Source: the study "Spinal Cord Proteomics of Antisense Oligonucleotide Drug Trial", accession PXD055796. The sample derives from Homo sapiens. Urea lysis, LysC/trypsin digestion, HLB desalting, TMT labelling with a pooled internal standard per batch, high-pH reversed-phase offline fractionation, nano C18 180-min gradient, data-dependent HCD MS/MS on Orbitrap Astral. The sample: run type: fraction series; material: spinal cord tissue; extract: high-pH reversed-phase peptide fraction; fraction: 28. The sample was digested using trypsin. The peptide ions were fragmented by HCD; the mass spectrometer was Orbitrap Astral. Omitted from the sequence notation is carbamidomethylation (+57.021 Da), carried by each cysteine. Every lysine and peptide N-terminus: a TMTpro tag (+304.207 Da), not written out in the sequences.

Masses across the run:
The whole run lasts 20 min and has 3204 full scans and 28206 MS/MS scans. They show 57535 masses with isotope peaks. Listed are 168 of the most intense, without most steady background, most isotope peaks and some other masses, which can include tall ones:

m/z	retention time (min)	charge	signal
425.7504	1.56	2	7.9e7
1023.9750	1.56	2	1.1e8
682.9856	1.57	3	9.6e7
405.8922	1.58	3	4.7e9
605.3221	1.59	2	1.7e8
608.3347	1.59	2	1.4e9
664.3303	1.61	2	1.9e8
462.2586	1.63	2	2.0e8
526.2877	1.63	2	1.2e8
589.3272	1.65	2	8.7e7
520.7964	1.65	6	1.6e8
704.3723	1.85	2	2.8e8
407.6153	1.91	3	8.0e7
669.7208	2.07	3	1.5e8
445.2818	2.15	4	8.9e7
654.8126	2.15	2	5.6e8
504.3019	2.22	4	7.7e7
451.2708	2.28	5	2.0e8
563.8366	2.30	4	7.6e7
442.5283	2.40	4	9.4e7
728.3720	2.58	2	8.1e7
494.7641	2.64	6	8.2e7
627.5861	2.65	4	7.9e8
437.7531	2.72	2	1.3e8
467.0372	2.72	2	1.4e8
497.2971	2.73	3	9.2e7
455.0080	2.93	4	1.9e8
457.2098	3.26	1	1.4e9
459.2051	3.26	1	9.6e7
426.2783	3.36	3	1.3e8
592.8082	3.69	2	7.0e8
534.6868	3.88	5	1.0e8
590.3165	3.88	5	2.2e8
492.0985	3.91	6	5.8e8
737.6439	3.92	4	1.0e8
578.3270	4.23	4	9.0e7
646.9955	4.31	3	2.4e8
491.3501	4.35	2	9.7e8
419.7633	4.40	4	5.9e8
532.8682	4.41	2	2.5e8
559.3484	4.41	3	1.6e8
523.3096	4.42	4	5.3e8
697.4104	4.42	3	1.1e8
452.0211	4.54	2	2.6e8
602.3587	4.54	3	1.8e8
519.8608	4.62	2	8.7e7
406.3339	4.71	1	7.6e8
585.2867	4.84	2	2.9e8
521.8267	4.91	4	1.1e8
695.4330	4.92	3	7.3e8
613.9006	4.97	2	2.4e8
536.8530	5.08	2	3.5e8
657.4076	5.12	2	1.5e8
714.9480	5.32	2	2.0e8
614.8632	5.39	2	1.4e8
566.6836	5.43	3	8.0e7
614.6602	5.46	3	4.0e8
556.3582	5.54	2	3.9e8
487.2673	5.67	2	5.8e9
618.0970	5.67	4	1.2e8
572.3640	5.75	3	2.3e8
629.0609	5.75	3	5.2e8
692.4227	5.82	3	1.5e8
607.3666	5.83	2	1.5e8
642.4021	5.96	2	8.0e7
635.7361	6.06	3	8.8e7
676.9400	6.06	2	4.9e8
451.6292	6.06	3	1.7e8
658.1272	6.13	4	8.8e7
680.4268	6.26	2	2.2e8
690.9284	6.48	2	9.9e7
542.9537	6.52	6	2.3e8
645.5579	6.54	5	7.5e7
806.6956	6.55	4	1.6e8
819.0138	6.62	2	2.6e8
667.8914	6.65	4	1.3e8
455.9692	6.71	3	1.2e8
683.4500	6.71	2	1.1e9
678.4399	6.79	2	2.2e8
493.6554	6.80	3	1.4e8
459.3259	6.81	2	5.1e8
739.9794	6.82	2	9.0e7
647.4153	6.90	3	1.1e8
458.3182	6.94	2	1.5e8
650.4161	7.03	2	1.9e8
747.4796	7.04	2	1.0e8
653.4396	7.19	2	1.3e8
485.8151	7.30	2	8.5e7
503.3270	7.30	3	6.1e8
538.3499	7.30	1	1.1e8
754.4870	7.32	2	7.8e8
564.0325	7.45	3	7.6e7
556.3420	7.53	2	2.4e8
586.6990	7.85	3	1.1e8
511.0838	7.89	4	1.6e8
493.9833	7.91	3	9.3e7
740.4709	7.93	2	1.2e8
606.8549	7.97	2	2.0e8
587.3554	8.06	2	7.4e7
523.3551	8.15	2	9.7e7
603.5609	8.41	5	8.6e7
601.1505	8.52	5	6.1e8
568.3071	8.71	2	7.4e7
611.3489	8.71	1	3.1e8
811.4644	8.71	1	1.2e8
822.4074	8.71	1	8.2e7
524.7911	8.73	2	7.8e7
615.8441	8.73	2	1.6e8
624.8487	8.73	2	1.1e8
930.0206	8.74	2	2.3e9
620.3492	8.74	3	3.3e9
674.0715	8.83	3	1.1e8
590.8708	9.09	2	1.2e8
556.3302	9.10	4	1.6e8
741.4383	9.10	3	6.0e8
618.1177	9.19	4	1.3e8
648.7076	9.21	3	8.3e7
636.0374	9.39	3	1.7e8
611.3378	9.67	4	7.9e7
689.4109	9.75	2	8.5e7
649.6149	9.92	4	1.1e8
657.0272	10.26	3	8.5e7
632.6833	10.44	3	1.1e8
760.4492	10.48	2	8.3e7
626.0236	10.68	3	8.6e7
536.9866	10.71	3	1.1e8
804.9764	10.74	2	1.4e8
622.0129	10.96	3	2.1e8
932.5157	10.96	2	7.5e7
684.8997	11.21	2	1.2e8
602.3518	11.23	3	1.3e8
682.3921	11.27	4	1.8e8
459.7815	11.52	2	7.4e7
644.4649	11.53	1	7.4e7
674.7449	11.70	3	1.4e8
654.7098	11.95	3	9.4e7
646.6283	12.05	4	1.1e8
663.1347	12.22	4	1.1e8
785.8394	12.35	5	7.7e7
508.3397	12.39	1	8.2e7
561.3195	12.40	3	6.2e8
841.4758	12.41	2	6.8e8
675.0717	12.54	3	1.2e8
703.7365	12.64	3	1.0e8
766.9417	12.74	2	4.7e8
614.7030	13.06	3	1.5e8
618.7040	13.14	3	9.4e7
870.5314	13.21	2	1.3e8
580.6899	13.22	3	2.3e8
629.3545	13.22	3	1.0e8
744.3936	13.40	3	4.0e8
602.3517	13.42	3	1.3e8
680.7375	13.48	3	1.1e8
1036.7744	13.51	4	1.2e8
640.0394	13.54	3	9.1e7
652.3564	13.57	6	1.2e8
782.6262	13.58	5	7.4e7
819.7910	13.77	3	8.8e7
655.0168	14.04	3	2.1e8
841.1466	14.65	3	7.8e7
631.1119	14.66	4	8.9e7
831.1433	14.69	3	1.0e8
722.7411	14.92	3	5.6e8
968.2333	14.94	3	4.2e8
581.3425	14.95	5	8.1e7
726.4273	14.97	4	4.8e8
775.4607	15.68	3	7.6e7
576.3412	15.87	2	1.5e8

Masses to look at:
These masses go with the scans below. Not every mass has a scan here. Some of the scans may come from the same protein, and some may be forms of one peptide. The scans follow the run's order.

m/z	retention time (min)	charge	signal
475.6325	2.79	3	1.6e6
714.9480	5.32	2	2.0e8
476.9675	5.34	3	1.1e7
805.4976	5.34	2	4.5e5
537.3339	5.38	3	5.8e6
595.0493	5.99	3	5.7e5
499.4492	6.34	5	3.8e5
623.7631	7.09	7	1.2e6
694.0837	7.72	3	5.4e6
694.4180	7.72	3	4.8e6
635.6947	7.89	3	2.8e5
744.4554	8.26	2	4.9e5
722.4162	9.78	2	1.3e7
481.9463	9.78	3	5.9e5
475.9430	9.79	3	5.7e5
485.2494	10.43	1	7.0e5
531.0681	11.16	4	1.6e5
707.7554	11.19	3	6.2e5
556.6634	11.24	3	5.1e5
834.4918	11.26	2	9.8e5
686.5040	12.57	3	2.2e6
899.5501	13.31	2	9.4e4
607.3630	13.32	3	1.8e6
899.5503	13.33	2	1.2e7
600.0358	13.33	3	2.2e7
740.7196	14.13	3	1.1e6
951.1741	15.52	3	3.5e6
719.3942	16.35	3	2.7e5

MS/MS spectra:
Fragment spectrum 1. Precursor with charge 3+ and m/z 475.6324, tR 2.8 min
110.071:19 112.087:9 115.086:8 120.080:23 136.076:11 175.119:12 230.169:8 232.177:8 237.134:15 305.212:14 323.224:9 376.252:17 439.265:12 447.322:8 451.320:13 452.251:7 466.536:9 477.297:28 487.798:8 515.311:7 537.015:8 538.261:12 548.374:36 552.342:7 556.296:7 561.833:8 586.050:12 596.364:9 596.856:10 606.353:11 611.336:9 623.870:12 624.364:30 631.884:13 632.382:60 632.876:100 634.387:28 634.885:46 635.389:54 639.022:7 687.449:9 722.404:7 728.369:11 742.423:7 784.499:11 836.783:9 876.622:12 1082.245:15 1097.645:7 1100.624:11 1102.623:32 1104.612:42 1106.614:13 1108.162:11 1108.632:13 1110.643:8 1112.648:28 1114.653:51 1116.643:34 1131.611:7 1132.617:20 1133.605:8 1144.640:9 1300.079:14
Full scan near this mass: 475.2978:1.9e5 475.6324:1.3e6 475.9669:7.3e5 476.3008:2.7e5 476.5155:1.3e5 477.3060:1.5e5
Possible sequences: {"ATFPRPK": 0.98}
From: Pleckstrin homology domain-containing family A member 7 (PLEKHA7, Q6IQ23)
Peak identities: imm. R-NH3 (112.087); imm. F (120.080); cleaved tag (305.212); b1 (376.252); b5^2 (439.265); y1 (451.320); b2 (477.297); b6^2 (487.798); y2 (548.374); a3 (596.364); b3-H2O (606.353); b3 (624.364); y3-NH3 (687.449); y4-NH3 (784.499)

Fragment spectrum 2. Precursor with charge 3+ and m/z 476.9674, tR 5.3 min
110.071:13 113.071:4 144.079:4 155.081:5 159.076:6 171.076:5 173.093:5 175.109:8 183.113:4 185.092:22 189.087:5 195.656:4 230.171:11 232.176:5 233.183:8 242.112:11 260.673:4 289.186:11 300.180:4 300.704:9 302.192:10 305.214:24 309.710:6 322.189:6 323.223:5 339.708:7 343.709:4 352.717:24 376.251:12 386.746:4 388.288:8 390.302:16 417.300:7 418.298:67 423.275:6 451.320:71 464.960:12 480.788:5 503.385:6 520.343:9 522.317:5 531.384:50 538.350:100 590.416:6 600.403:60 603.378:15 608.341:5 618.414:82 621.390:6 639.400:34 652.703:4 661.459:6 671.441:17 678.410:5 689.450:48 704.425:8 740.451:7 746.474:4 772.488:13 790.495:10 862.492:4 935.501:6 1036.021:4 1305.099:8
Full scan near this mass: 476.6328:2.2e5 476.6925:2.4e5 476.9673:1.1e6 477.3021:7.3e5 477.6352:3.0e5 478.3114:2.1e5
Possible sequences: {"ILSATTSK": 0.99}
From: Alpha-internexin (INA, Q16352)
Peak identities: internal AT-H2O (155.081); internal SA (159.076); internal TS-H2O (171.076); internal AT (173.093); internal TS (189.087); y2-H2O^2 (260.673); y6^3 (300.180); cleaved tag (305.214); a1 (390.302); b1 (418.298); y1 (451.320); a2 (503.385); y2-H2O (520.343); b2 (531.384); y2 (538.350); a3 (590.416); b3-H2O (600.403); b3 (618.414); y3-H2O (621.390); y3 (639.400); a4 (661.459); b4-H2O (671.441); b4 (689.450); y4 (740.451); b5-H2O (772.488); b5 (790.495)

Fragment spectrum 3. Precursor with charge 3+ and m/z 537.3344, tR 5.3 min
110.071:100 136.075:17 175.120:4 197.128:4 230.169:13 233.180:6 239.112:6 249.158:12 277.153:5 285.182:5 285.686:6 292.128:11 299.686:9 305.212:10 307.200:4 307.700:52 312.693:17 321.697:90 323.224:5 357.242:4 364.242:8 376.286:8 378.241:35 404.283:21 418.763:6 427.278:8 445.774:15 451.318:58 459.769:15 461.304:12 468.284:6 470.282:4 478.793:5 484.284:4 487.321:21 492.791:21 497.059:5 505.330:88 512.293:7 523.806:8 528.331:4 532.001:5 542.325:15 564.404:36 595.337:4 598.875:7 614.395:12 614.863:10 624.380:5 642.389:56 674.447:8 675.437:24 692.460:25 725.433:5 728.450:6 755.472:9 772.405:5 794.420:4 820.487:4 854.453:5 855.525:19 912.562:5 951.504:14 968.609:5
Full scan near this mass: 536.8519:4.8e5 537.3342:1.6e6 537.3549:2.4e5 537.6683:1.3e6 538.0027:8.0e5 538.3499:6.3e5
Possible sequences: {"VTHLYQLK": 0.99}
From: Vacuolar protein sorting-associated protein 11 homolog (VPS11, Q9H270)
Peak identities: imm. H (110.071); imm. Y (136.075); internal TH (239.112); internal LY-CO (249.158); internal LY (277.153); internal YQ (292.128); cleaved tag (305.212); b3-H2O^2 (312.693); b3^2 (321.697); a1 (376.286); b4^2 (378.241); b1 (404.283); y1 (451.318); b5^2 (459.769); b2-H2O (487.321); b2 (505.330); b6^2 (523.806); y2 (564.404); a3 (614.395); b3-H2O (624.380); b3 (642.389); y3-H2O (674.447); y3-NH3 (675.437); y3 (692.460); b4 (755.472); y4 (855.525); y5 (968.609)

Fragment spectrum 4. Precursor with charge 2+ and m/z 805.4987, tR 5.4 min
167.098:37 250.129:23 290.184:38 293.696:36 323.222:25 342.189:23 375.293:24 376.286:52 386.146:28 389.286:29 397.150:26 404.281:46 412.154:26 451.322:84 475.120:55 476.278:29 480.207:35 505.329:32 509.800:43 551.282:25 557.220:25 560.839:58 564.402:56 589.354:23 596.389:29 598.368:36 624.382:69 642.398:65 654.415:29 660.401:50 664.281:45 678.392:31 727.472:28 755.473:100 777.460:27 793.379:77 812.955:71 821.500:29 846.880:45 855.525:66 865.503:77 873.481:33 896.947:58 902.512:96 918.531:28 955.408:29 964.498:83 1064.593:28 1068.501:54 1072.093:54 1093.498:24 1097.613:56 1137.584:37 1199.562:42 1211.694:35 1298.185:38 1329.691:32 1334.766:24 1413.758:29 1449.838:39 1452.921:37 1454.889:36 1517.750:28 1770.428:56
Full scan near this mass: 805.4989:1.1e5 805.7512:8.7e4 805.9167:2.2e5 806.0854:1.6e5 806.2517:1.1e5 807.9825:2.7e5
The same neutral mass as scan 3, in a different charge state and at about the same time. Recurring here: scan 3's b1, b2, b4, y1, y2 and y4.
Possible sequences: {"VTHLYQLK": 0.99}
From: Vacuolar protein sorting-associated protein 11 homolog (VPS11, Q9H270)
Peak identities: a1 (376.286); b1 (404.281); y1 (451.322); b2 (505.329); y2 (564.402); b3-H2O (624.382); a4 (727.472); b4 (755.473); y4 (855.525); b5 (918.531)

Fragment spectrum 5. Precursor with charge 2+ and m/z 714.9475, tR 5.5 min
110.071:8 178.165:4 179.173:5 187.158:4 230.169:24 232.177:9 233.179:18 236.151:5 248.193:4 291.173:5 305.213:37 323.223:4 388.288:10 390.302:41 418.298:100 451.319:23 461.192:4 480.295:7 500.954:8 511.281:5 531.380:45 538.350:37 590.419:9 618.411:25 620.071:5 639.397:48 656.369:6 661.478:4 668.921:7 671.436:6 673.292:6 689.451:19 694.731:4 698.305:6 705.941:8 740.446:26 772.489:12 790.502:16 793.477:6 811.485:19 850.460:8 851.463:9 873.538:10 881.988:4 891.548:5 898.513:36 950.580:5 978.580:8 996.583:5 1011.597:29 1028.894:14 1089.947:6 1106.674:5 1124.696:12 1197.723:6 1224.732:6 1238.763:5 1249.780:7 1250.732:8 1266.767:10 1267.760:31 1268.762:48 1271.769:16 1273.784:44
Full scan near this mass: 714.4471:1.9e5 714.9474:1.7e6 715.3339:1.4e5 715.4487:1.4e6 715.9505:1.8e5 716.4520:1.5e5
Same neutral mass as scan 2, in a different charge state and at about the same time. Shared peaks include that scan's b2, b3, b4, b5, y1, y2, y3 and y4.
Possible sequences: {"ILSATTSK": 0.99}
From: Alpha-internexin (INA, Q16352)
Peak identities: cleaved tag (305.213); a1 (390.302); b1 (418.298); y1 (451.319); b2 (531.380); y2 (538.350); a3 (590.419); b3 (618.411); y3 (639.397); b4-H2O (671.436); b4 (689.451); prec-H2O^2 (705.941); y4 (740.446); b5-H2O (772.489); b5 (790.502); y5-H2O (793.477); y5 (811.485); b6-H2O (873.538); b6 (891.548); y6 (898.513); a7 (950.580); b7 (978.580); y7 (1011.597)

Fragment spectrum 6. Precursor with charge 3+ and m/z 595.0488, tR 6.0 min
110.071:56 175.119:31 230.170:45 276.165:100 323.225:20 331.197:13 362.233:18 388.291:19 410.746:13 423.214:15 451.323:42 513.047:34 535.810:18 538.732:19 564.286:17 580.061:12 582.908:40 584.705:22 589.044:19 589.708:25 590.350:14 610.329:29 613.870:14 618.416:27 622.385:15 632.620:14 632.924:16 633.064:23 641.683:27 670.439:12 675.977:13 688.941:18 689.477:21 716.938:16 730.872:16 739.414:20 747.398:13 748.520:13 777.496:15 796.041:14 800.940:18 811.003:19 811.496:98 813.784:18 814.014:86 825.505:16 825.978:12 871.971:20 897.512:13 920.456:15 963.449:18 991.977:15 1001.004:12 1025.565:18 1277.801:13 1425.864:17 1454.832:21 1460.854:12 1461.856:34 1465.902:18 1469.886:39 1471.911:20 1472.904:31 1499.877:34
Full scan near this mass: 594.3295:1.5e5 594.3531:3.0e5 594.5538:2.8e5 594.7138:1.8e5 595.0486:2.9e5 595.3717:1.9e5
Possible sequences: {"TVLIKTIETR as its M+1 isotope": 0.99}
From: Peripherin (PRPH, P41219)
Peak identities: y1 (175.119); y2 (276.165); prec-NH3^3 (589.044); b3 (618.416); b6^2 (632.924); y9^2 (688.941); b7^2 (689.477); y8 (1277.801)

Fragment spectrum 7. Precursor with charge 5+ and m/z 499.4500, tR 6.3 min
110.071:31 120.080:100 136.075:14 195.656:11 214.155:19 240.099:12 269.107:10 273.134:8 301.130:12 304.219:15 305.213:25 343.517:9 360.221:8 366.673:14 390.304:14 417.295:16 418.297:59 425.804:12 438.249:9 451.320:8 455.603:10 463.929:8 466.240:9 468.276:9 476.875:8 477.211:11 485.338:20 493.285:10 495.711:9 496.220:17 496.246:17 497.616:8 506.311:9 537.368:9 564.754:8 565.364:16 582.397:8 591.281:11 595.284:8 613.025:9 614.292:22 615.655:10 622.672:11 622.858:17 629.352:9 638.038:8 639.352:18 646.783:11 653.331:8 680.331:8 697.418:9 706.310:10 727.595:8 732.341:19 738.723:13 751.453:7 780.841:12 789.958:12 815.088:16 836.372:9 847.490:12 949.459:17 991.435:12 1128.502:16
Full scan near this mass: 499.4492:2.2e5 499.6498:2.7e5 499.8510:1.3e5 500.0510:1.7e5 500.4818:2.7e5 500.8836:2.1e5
Possible sequences: {"LFQQIMHYHMQHEQYR": 0.99}
From: Vacuolar protein sorting-associated protein 11 homolog (VPS11, Q9H270)
Peak identities: imm. H (110.071); imm. F (120.080); imm. Y (136.075); cleaved tag (305.213); y5^2 (366.673); a1 (390.304); b1 (418.297); y3 (466.240); y10^3 (476.875); y10^3 iso1 (477.211); y7^2 (496.220); a2 (537.368); y8^2 (564.754); b2 (565.364); y4 (595.284); y10-NH3^2 (706.310); y5 (732.341); y7 (991.435); y8 (1128.502)

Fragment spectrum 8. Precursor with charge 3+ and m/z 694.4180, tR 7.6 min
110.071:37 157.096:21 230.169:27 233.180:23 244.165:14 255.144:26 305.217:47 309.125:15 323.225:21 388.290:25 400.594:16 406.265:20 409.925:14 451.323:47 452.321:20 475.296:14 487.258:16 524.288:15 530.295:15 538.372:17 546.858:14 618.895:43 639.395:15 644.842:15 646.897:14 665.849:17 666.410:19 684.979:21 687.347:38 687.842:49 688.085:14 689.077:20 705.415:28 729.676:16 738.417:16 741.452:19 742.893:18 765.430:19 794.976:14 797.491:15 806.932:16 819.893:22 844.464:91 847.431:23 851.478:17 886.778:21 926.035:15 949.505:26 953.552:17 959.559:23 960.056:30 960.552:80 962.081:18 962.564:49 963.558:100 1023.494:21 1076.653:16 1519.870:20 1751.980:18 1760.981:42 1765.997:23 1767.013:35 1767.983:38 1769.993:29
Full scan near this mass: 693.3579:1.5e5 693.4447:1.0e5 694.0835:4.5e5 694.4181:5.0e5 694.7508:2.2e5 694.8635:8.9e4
Possible sequences: {"TGLEVKPFITNPR as its M+1 isotope": 0.35}
From: Aspartoacylase (ASPA, P45381), if the peptide is right
Peak identities: y2-NH3 (255.144); b1 (406.265); y4 (487.258); b6^2 (618.895); prec-H2O^3 (688.085); b4 (705.415); b9^2 (797.491); y7 (844.464); b12^2 (953.552)

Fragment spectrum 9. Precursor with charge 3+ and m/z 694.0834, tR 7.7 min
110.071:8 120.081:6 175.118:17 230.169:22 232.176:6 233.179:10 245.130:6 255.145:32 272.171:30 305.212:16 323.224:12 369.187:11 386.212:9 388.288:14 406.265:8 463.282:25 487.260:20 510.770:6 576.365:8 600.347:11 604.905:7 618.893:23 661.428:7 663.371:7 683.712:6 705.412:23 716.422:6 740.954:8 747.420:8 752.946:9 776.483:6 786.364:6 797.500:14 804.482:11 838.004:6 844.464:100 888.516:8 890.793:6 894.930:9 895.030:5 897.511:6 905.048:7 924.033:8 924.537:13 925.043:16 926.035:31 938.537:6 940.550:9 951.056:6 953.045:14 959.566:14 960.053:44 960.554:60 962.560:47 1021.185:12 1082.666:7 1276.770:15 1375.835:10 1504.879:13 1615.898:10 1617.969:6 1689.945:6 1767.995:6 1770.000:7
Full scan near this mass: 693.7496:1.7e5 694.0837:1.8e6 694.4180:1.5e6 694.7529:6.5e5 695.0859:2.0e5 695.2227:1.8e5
Possible sequences: {"TGLEVKPFITNPR": 0.99}
From: Aspartoacylase (ASPA, P45381)
Peak identities: imm. F (120.081); y1 (175.118); internal PF (245.130); y2-NH3 (255.145); y2 (272.171); cleaved tag (305.212); y3-NH3 (369.187); y3 (386.212); b1 (406.265); b2 (463.282); y4 (487.260); b3 (576.365); y5 (600.347); b6^2 (618.893); b4 (705.412); b8^2 (740.954); y6 (747.420); y10^2 (752.946); a5 (776.483); b9^2 (797.500); b5 (804.482); y12^2 (838.004); y7 (844.464); b11^2 (905.048); y8 (1276.770); y9 (1375.835); y10 (1504.879); y11 (1617.969)

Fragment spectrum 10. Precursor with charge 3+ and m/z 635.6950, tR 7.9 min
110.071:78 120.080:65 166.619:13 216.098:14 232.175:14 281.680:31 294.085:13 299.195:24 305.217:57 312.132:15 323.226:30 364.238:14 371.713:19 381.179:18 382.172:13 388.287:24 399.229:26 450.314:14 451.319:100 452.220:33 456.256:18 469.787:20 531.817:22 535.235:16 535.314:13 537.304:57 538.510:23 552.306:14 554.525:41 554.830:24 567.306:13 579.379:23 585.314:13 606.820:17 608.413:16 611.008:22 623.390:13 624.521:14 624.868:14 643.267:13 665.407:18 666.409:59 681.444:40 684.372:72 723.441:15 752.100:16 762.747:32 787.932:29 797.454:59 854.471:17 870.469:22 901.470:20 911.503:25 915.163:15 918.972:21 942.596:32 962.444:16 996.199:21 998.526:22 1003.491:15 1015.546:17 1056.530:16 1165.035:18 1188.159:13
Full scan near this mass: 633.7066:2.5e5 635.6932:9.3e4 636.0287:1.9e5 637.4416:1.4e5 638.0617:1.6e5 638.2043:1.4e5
Possible sequences: {"TMFIGGSQLSQK": 0.99}
From: Phosphatidylinositol-glycan-specific phospholipase D (GPLD1, P80108)
Peak identities: imm. F (120.080); y2-NH3^2 (281.680); y1 (451.319); b2 (537.304); y2 (579.379); y3 (666.409); b3 (684.372); b4 (797.454); b5 (854.471); b6 (911.503); b7 (998.526)

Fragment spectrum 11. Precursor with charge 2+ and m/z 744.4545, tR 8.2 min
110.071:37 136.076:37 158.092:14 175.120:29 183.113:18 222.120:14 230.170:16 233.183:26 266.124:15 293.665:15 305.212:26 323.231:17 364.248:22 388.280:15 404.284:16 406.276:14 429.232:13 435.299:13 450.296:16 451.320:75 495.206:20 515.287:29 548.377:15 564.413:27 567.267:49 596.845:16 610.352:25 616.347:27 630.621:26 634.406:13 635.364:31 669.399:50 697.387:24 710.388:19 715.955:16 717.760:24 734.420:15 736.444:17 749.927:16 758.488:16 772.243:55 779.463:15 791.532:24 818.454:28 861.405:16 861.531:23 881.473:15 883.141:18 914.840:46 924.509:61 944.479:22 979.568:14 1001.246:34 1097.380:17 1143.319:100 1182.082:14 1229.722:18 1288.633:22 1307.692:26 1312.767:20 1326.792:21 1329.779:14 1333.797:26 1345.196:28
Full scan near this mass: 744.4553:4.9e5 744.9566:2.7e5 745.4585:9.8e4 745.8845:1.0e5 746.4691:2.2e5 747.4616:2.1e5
Possible sequences: {"SFASLNIK": 0.95}
From: Peripherin (PRPH, P41219)
Peak identities: cleaved tag (305.212); a1 (364.248); y1 (451.320); y2 (564.413); b3 (610.352); b4 (697.387); y4 (791.532); y5-NH3 (861.531); b6 (924.509)

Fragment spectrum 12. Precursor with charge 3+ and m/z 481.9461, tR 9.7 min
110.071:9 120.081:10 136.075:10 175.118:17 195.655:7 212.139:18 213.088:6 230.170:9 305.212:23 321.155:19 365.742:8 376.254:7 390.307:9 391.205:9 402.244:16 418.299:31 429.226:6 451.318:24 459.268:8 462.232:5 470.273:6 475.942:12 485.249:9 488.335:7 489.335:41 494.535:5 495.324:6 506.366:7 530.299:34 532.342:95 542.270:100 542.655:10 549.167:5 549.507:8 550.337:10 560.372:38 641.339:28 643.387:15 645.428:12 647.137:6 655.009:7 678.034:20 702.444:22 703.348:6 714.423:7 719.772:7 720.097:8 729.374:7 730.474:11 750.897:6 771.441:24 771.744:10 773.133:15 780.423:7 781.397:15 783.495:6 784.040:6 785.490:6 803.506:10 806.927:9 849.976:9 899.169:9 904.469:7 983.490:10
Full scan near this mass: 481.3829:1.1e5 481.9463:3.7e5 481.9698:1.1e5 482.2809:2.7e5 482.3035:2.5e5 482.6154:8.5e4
Possible sequences: {"LNLGTVGFYR": 0.99}
From: Puromycin-sensitive aminopeptidase (NPEPPS, P55786)
Peak identities: imm. F (120.081); imm. Y (136.075); y1 (175.118); cleaved tag (305.212); y2-NH3 (321.155); a1 (390.307); y7-H2O^2 (391.205); b1 (418.299); prec-H2O^3 (475.942); y3 (485.249); b2 (532.342); y4 (542.270); y5 (641.339); b3 (645.428); b4 (702.444); y7-H2O (781.397); b5-H2O (785.490)
Further peaks fit a co-eluting peptide: ALALGALQNIR, 3+, precursor 481.97. Ions: y3 (402.244); b2 (489.335); b3 (560.372); y5 (643.387); y6 (714.423); b5 (730.474); y7 (771.441)

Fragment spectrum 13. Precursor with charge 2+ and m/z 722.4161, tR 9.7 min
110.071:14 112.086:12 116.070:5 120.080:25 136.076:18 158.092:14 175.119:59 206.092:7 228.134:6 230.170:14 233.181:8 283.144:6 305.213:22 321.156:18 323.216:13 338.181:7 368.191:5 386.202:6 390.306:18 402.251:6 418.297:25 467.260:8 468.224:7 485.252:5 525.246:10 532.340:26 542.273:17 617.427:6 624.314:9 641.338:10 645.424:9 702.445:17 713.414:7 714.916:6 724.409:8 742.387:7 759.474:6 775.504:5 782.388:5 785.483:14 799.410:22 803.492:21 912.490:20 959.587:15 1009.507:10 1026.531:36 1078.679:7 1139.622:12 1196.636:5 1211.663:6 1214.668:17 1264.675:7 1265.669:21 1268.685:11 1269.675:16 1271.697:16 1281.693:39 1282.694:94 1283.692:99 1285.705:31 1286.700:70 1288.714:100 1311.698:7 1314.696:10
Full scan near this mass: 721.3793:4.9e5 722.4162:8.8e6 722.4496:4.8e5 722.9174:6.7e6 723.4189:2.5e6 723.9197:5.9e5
Same neutral mass as scan 12, at another charge and at about the same time. Recurring here: that scan's b1, b2, b3, b4, y1, y3, y4 and y5.
Possible sequences: {"LNLGTVGFYR": 0.99}
From: Puromycin-sensitive aminopeptidase (NPEPPS, P55786)
Peak identities: imm. R-NH3 (112.086); imm. F (120.080); imm. Y (136.076); y1-NH3 (158.092); y1 (175.119); cleaved tag (305.213); y2-NH3 (321.156); y2 (338.181); internal NLGT (386.202); a1 (390.306); b1 (418.297); y3-NH3 (468.224); y3 (485.252); y4-NH3 (525.246); b2 (532.340); y4 (542.273); a3 (617.427); y5-NH3 (624.314); y5 (641.338); b3 (645.424); b4 (702.445); prec-H2O^2 (713.414); y6 (742.387); y7-NH3 (782.388); b5-H2O (785.483); y7 (799.410); b5 (803.492); y8 (912.490); b7 (959.587); y9-NH3 (1009.507); y9 (1026.531)

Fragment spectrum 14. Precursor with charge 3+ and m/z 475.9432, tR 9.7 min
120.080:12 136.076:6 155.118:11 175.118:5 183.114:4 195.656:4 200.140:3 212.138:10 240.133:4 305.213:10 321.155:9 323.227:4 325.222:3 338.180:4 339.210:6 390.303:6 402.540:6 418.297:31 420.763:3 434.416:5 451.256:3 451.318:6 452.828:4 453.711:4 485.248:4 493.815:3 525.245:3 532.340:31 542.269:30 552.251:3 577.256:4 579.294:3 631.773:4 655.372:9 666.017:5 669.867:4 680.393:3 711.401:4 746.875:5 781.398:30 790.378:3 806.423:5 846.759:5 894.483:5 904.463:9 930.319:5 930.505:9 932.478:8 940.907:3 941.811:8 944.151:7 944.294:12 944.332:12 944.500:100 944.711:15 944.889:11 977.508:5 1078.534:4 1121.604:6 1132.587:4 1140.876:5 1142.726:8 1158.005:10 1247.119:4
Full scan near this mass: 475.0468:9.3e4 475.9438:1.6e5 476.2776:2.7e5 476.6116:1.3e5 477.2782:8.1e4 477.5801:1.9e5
Against scan 12, this peptide measures about 18.01 Da lighter. The peaks in common include scan 12's b1, b2, y1, y3 and y4.
Possible sequences: {"LNLGT[Dehydrated]VGFYR": 0.85}
From: Puromycin-sensitive aminopeptidase (NPEPPS, P55786)
Peak identities: imm. F (120.080); imm. Y (136.076); y1 (175.118); internal GT[Dehydrated]V (240.133); cleaved tag (305.213); y2-NH3 (321.155); y2 (338.180); a1 (390.303); b1 (418.297); y3 (485.248); y4-NH3 (525.245); b2 (532.340); y4 (542.269); y7 (781.398); y8 (894.483)

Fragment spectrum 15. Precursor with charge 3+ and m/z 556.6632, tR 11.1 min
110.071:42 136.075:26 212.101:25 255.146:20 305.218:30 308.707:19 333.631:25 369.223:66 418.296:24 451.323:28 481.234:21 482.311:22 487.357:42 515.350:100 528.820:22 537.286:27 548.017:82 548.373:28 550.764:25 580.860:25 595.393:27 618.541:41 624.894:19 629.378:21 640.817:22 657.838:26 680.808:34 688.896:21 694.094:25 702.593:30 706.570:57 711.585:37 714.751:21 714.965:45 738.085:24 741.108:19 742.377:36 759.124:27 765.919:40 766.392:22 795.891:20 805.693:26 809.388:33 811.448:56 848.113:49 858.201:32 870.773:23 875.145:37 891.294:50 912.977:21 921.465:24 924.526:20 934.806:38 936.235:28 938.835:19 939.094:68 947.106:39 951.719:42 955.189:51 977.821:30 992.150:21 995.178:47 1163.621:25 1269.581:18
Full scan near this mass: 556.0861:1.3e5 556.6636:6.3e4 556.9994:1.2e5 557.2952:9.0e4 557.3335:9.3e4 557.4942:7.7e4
Possible sequences: {"PLPNPSYLLPPR": 0.70}
From: Alpha-internexin (INA, Q16352), if the peptide is right
Peak identities: imm. Y (136.075); y2-NH3 (255.146); y3 (369.223); y4 (482.311); a2 (487.357); b2 (515.350); y5 (595.393); y8-H2O (924.526)

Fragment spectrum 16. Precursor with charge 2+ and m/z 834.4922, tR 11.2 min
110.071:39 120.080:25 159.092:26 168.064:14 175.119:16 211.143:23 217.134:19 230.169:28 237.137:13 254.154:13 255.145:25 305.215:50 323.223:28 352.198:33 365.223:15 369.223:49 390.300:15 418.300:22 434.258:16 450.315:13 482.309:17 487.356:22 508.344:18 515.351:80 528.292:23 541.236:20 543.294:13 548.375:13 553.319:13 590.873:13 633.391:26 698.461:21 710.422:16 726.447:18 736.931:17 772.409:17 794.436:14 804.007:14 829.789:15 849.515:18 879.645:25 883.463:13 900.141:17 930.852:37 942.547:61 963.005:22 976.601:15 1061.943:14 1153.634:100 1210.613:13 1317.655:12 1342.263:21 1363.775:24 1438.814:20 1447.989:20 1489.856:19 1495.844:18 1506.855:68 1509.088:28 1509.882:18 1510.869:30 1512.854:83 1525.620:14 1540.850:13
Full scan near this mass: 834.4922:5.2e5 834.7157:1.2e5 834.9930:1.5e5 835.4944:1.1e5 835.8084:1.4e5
Possible sequences: {"PLPNPSYLLPPR": 0.75}
From: Alpha-internexin (INA, Q16352), if the peptide is right
Peak identities: y1 (175.119); y2-NH3 (255.145); cleaved tag (305.215); y3-NH3 (352.198); y3 (369.223); y4 (482.309); a2 (487.356); b2 (515.351); b4 (726.447); y8 (942.547); y10 (1153.634)

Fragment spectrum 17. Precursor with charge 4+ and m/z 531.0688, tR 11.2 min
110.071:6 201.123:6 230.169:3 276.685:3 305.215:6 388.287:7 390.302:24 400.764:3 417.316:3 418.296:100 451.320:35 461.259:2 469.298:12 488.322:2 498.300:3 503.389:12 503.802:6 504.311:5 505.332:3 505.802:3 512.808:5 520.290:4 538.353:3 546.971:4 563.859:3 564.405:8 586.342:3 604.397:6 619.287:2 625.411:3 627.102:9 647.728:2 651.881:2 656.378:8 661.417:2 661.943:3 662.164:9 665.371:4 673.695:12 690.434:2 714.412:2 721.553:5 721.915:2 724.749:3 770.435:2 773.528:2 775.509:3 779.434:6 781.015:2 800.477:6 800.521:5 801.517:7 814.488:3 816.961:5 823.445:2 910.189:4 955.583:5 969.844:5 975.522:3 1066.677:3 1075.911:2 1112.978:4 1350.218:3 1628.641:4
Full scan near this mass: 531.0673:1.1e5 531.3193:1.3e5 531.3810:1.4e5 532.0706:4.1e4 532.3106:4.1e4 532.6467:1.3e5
Possible sequences: {"ISVPVHSFASLN[Deamidated]IK": 0.95}
From: Peripherin (PRPH, P41219)
Peak identities: imm. H (110.071); internal SL (201.123); cleaved tag (305.215); a1 (390.302); b1 (418.296); y1 (451.320); b6^2 (469.298); b7-H2O^2 (503.802); b2 (505.332); b7^2 (512.808); y2 (564.405); b8^2 (586.342); b3 (604.397); b10-H2O^2 (656.378); y3-H2O (661.417); b10^2 (665.371); b11^2 (721.915); b12-H2O^2 (770.435); b12^2 (779.434); b5 (800.521)

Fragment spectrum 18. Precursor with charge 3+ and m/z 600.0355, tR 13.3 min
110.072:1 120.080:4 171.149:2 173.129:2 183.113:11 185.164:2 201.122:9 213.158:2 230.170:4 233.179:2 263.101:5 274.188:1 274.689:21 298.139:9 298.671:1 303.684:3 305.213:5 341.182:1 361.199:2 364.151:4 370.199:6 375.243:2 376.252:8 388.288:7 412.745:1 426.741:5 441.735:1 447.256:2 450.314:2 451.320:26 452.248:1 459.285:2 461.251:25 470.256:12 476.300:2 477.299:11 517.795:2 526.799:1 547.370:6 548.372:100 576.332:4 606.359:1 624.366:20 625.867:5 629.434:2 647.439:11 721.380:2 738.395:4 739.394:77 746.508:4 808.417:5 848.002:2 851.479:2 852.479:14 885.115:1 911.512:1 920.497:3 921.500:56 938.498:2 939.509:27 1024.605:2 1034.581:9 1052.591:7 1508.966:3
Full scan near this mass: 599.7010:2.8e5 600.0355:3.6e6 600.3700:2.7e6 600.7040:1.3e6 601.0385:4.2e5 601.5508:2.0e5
Possible sequences: {"ATFDISLVVPK": 0.99}
From: Puromycin-sensitive aminopeptidase (NPEPPS, P55786) (or a close relative)
Peak identities: imm. F (120.080); internal IS-CO (173.129); internal IS-H2O (183.113); internal LV-CO (185.164); internal IS (201.122); internal LV (213.158); internal FD (263.101); y2^2 (274.689); cleaved tag (305.213); internal TFD (364.151); b1 (376.252); y1 (451.320); b2-H2O (459.285); b2 (477.299); y2 (548.372); b3-H2O (606.359); b3 (624.366); y3-H2O (629.434); y3 (647.439); b4-H2O (721.380); b4 (739.394); y4 (746.508); b5 (852.479); a6 (911.512); b6-H2O (921.500); b6 (939.509); a7 (1024.605); b7-H2O (1034.581); b7 (1052.591)

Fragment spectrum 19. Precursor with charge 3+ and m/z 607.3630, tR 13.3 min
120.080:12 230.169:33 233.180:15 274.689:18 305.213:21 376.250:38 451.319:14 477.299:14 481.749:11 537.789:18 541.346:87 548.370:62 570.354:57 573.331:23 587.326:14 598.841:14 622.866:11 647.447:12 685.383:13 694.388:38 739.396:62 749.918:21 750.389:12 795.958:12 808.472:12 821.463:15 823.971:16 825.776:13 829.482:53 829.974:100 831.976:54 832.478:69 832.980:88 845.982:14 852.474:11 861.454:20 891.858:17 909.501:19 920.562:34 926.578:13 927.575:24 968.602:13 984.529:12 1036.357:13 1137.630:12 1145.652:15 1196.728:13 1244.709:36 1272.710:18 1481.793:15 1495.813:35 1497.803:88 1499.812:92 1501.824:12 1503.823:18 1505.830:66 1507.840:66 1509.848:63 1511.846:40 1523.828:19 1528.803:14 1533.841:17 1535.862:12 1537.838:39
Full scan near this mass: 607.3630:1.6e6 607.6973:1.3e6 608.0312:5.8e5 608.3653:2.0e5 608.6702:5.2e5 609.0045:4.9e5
Possible sequences: unassigned

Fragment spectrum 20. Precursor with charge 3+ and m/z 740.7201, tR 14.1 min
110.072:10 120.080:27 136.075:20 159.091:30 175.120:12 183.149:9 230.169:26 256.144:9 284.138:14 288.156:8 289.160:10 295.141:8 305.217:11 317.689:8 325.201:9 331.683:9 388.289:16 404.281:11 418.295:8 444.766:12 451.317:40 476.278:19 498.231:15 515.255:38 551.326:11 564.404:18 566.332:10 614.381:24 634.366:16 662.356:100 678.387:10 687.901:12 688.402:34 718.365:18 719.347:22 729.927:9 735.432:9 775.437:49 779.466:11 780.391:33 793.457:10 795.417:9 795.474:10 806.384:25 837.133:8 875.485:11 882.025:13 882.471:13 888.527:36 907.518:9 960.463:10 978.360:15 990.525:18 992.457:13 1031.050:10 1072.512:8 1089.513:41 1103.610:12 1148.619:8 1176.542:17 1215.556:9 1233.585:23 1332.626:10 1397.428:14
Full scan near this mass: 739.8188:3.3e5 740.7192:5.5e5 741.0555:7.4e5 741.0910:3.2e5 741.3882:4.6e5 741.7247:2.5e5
Possible sequences: {"GNWLLVGSPWSGFPENR": 0.99}
From: Integrin alpha-2 (ITGA2, P17301)
Peak identities: imm. F (120.080); imm. W (159.091); y1 (175.120); internal PW-CO (256.144); internal PW (284.138); y2 (289.160); cleaved tag (305.217); b2 (476.278); y4-NH3 (498.231); y4 (515.255); a3 (634.366); b3 (662.356); y6 (719.347); b4 (775.437); y7 (806.384); b5 (888.527); y8 (992.457); y9 (1089.513); y10 (1176.542); y11-H2O (1215.556); y11 (1233.585); y12 (1332.626)

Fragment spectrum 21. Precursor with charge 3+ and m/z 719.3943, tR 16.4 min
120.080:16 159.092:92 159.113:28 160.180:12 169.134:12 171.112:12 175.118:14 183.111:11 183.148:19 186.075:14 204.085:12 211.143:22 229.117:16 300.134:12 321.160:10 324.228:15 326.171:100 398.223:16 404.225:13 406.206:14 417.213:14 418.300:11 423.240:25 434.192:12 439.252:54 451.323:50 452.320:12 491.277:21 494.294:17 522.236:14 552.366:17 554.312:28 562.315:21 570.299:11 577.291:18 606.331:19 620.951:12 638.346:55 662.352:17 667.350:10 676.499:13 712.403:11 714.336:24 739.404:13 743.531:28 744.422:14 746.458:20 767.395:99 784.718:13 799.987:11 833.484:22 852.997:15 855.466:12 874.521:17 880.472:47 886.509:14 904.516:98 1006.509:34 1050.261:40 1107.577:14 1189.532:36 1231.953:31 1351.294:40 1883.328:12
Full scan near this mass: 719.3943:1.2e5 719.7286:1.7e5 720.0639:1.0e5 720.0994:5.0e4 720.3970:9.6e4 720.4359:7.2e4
Possible sequences: {"DAFELWSVASPLIFTR": 0.99}
From: Neutrophil collagenase (MMP8, P22894)
Peak identities: imm. F (120.080); imm. W (159.092); y1 (175.118); internal PLI (324.228); y3-NH3 (406.206); y3 (423.240); b2 (491.277); b3 (638.346); y6 (746.458); b4 (767.395); y7 (833.484); b5 (880.472); y8-H2O (886.509); y8 (904.516)

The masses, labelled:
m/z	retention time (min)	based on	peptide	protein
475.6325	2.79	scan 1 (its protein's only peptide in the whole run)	ATFPRPK	PLEKHA7 (rests on one peptide)
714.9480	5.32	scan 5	ILSATTSK	INA
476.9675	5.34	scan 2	ILSATTSK	INA
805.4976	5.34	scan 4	VTHLYQLK	VPS11
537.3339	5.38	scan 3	VTHLYQLK	VPS11
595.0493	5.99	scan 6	TVLIKTIETR as its M+1 isotope	PRPH
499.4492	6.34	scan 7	LFQQIMHYHMQHEQYR	VPS11
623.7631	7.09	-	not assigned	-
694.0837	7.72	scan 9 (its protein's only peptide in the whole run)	TGLEVKPFITNPR	ASPA (rests on one peptide)
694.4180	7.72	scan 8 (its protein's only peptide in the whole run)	TGLEVKPFITNPR as its M+1 isotope (only a guess)	ASPA, if the peptide is right (rests on one peptide)
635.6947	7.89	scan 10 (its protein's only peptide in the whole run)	TMFIGGSQLSQK	GPLD1 (rests on one peptide)
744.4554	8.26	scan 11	SFASLNIK	PRPH
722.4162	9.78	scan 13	LNLGTVGFYR	NPEPPS
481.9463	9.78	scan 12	LNLGTVGFYR	NPEPPS
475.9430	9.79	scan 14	LNLGT[Dehydrated]VGFYR	NPEPPS
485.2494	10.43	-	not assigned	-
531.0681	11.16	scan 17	ISVPVHSFASLN[Deamidated]IK	PRPH
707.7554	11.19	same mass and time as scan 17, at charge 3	ISVPVHSFASLN[Deamidated]IK	PRPH
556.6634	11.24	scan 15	PLPNPSYLLPPR (uncertain)	INA, if the peptide is right
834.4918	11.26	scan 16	PLPNPSYLLPPR (uncertain)	INA, if the peptide is right
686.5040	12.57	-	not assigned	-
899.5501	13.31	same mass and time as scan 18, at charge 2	ATFDISLVVPK	NPEPPS (or a close relative)
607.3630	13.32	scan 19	not assigned	-
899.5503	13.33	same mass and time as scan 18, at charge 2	ATFDISLVVPK	NPEPPS (or a close relative)
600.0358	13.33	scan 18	ATFDISLVVPK	NPEPPS (or a close relative)
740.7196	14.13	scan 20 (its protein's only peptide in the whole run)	GNWLLVGSPWSGFPENR	ITGA2 (rests on one peptide)
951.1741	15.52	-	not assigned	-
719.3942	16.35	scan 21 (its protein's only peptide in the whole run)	DAFELWSVASPLIFTR	MMP8 (rests on one peptide)

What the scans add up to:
- Scans 3, 4 and 7: 2 peptides of Vacuolar protein sorting-associated protein 11 homolog (VPS11, Q9H270). These scans cover residues 87-94 and 688-703 of its 941 residues.
- Scans 6, 11 and 17: 3 peptides of Peripherin (PRPH, P41219). These scans cover residues 407-420 and 437-446 of its 470 residues.
- Scans 12, 13, 14 and 18: 2 peptides of Puromycin-sensitive aminopeptidase (NPEPPS, P55786). These scans cover residues 198-208 and 581-590 of its 919 residues. 1 of the peptides could also come from a close relative.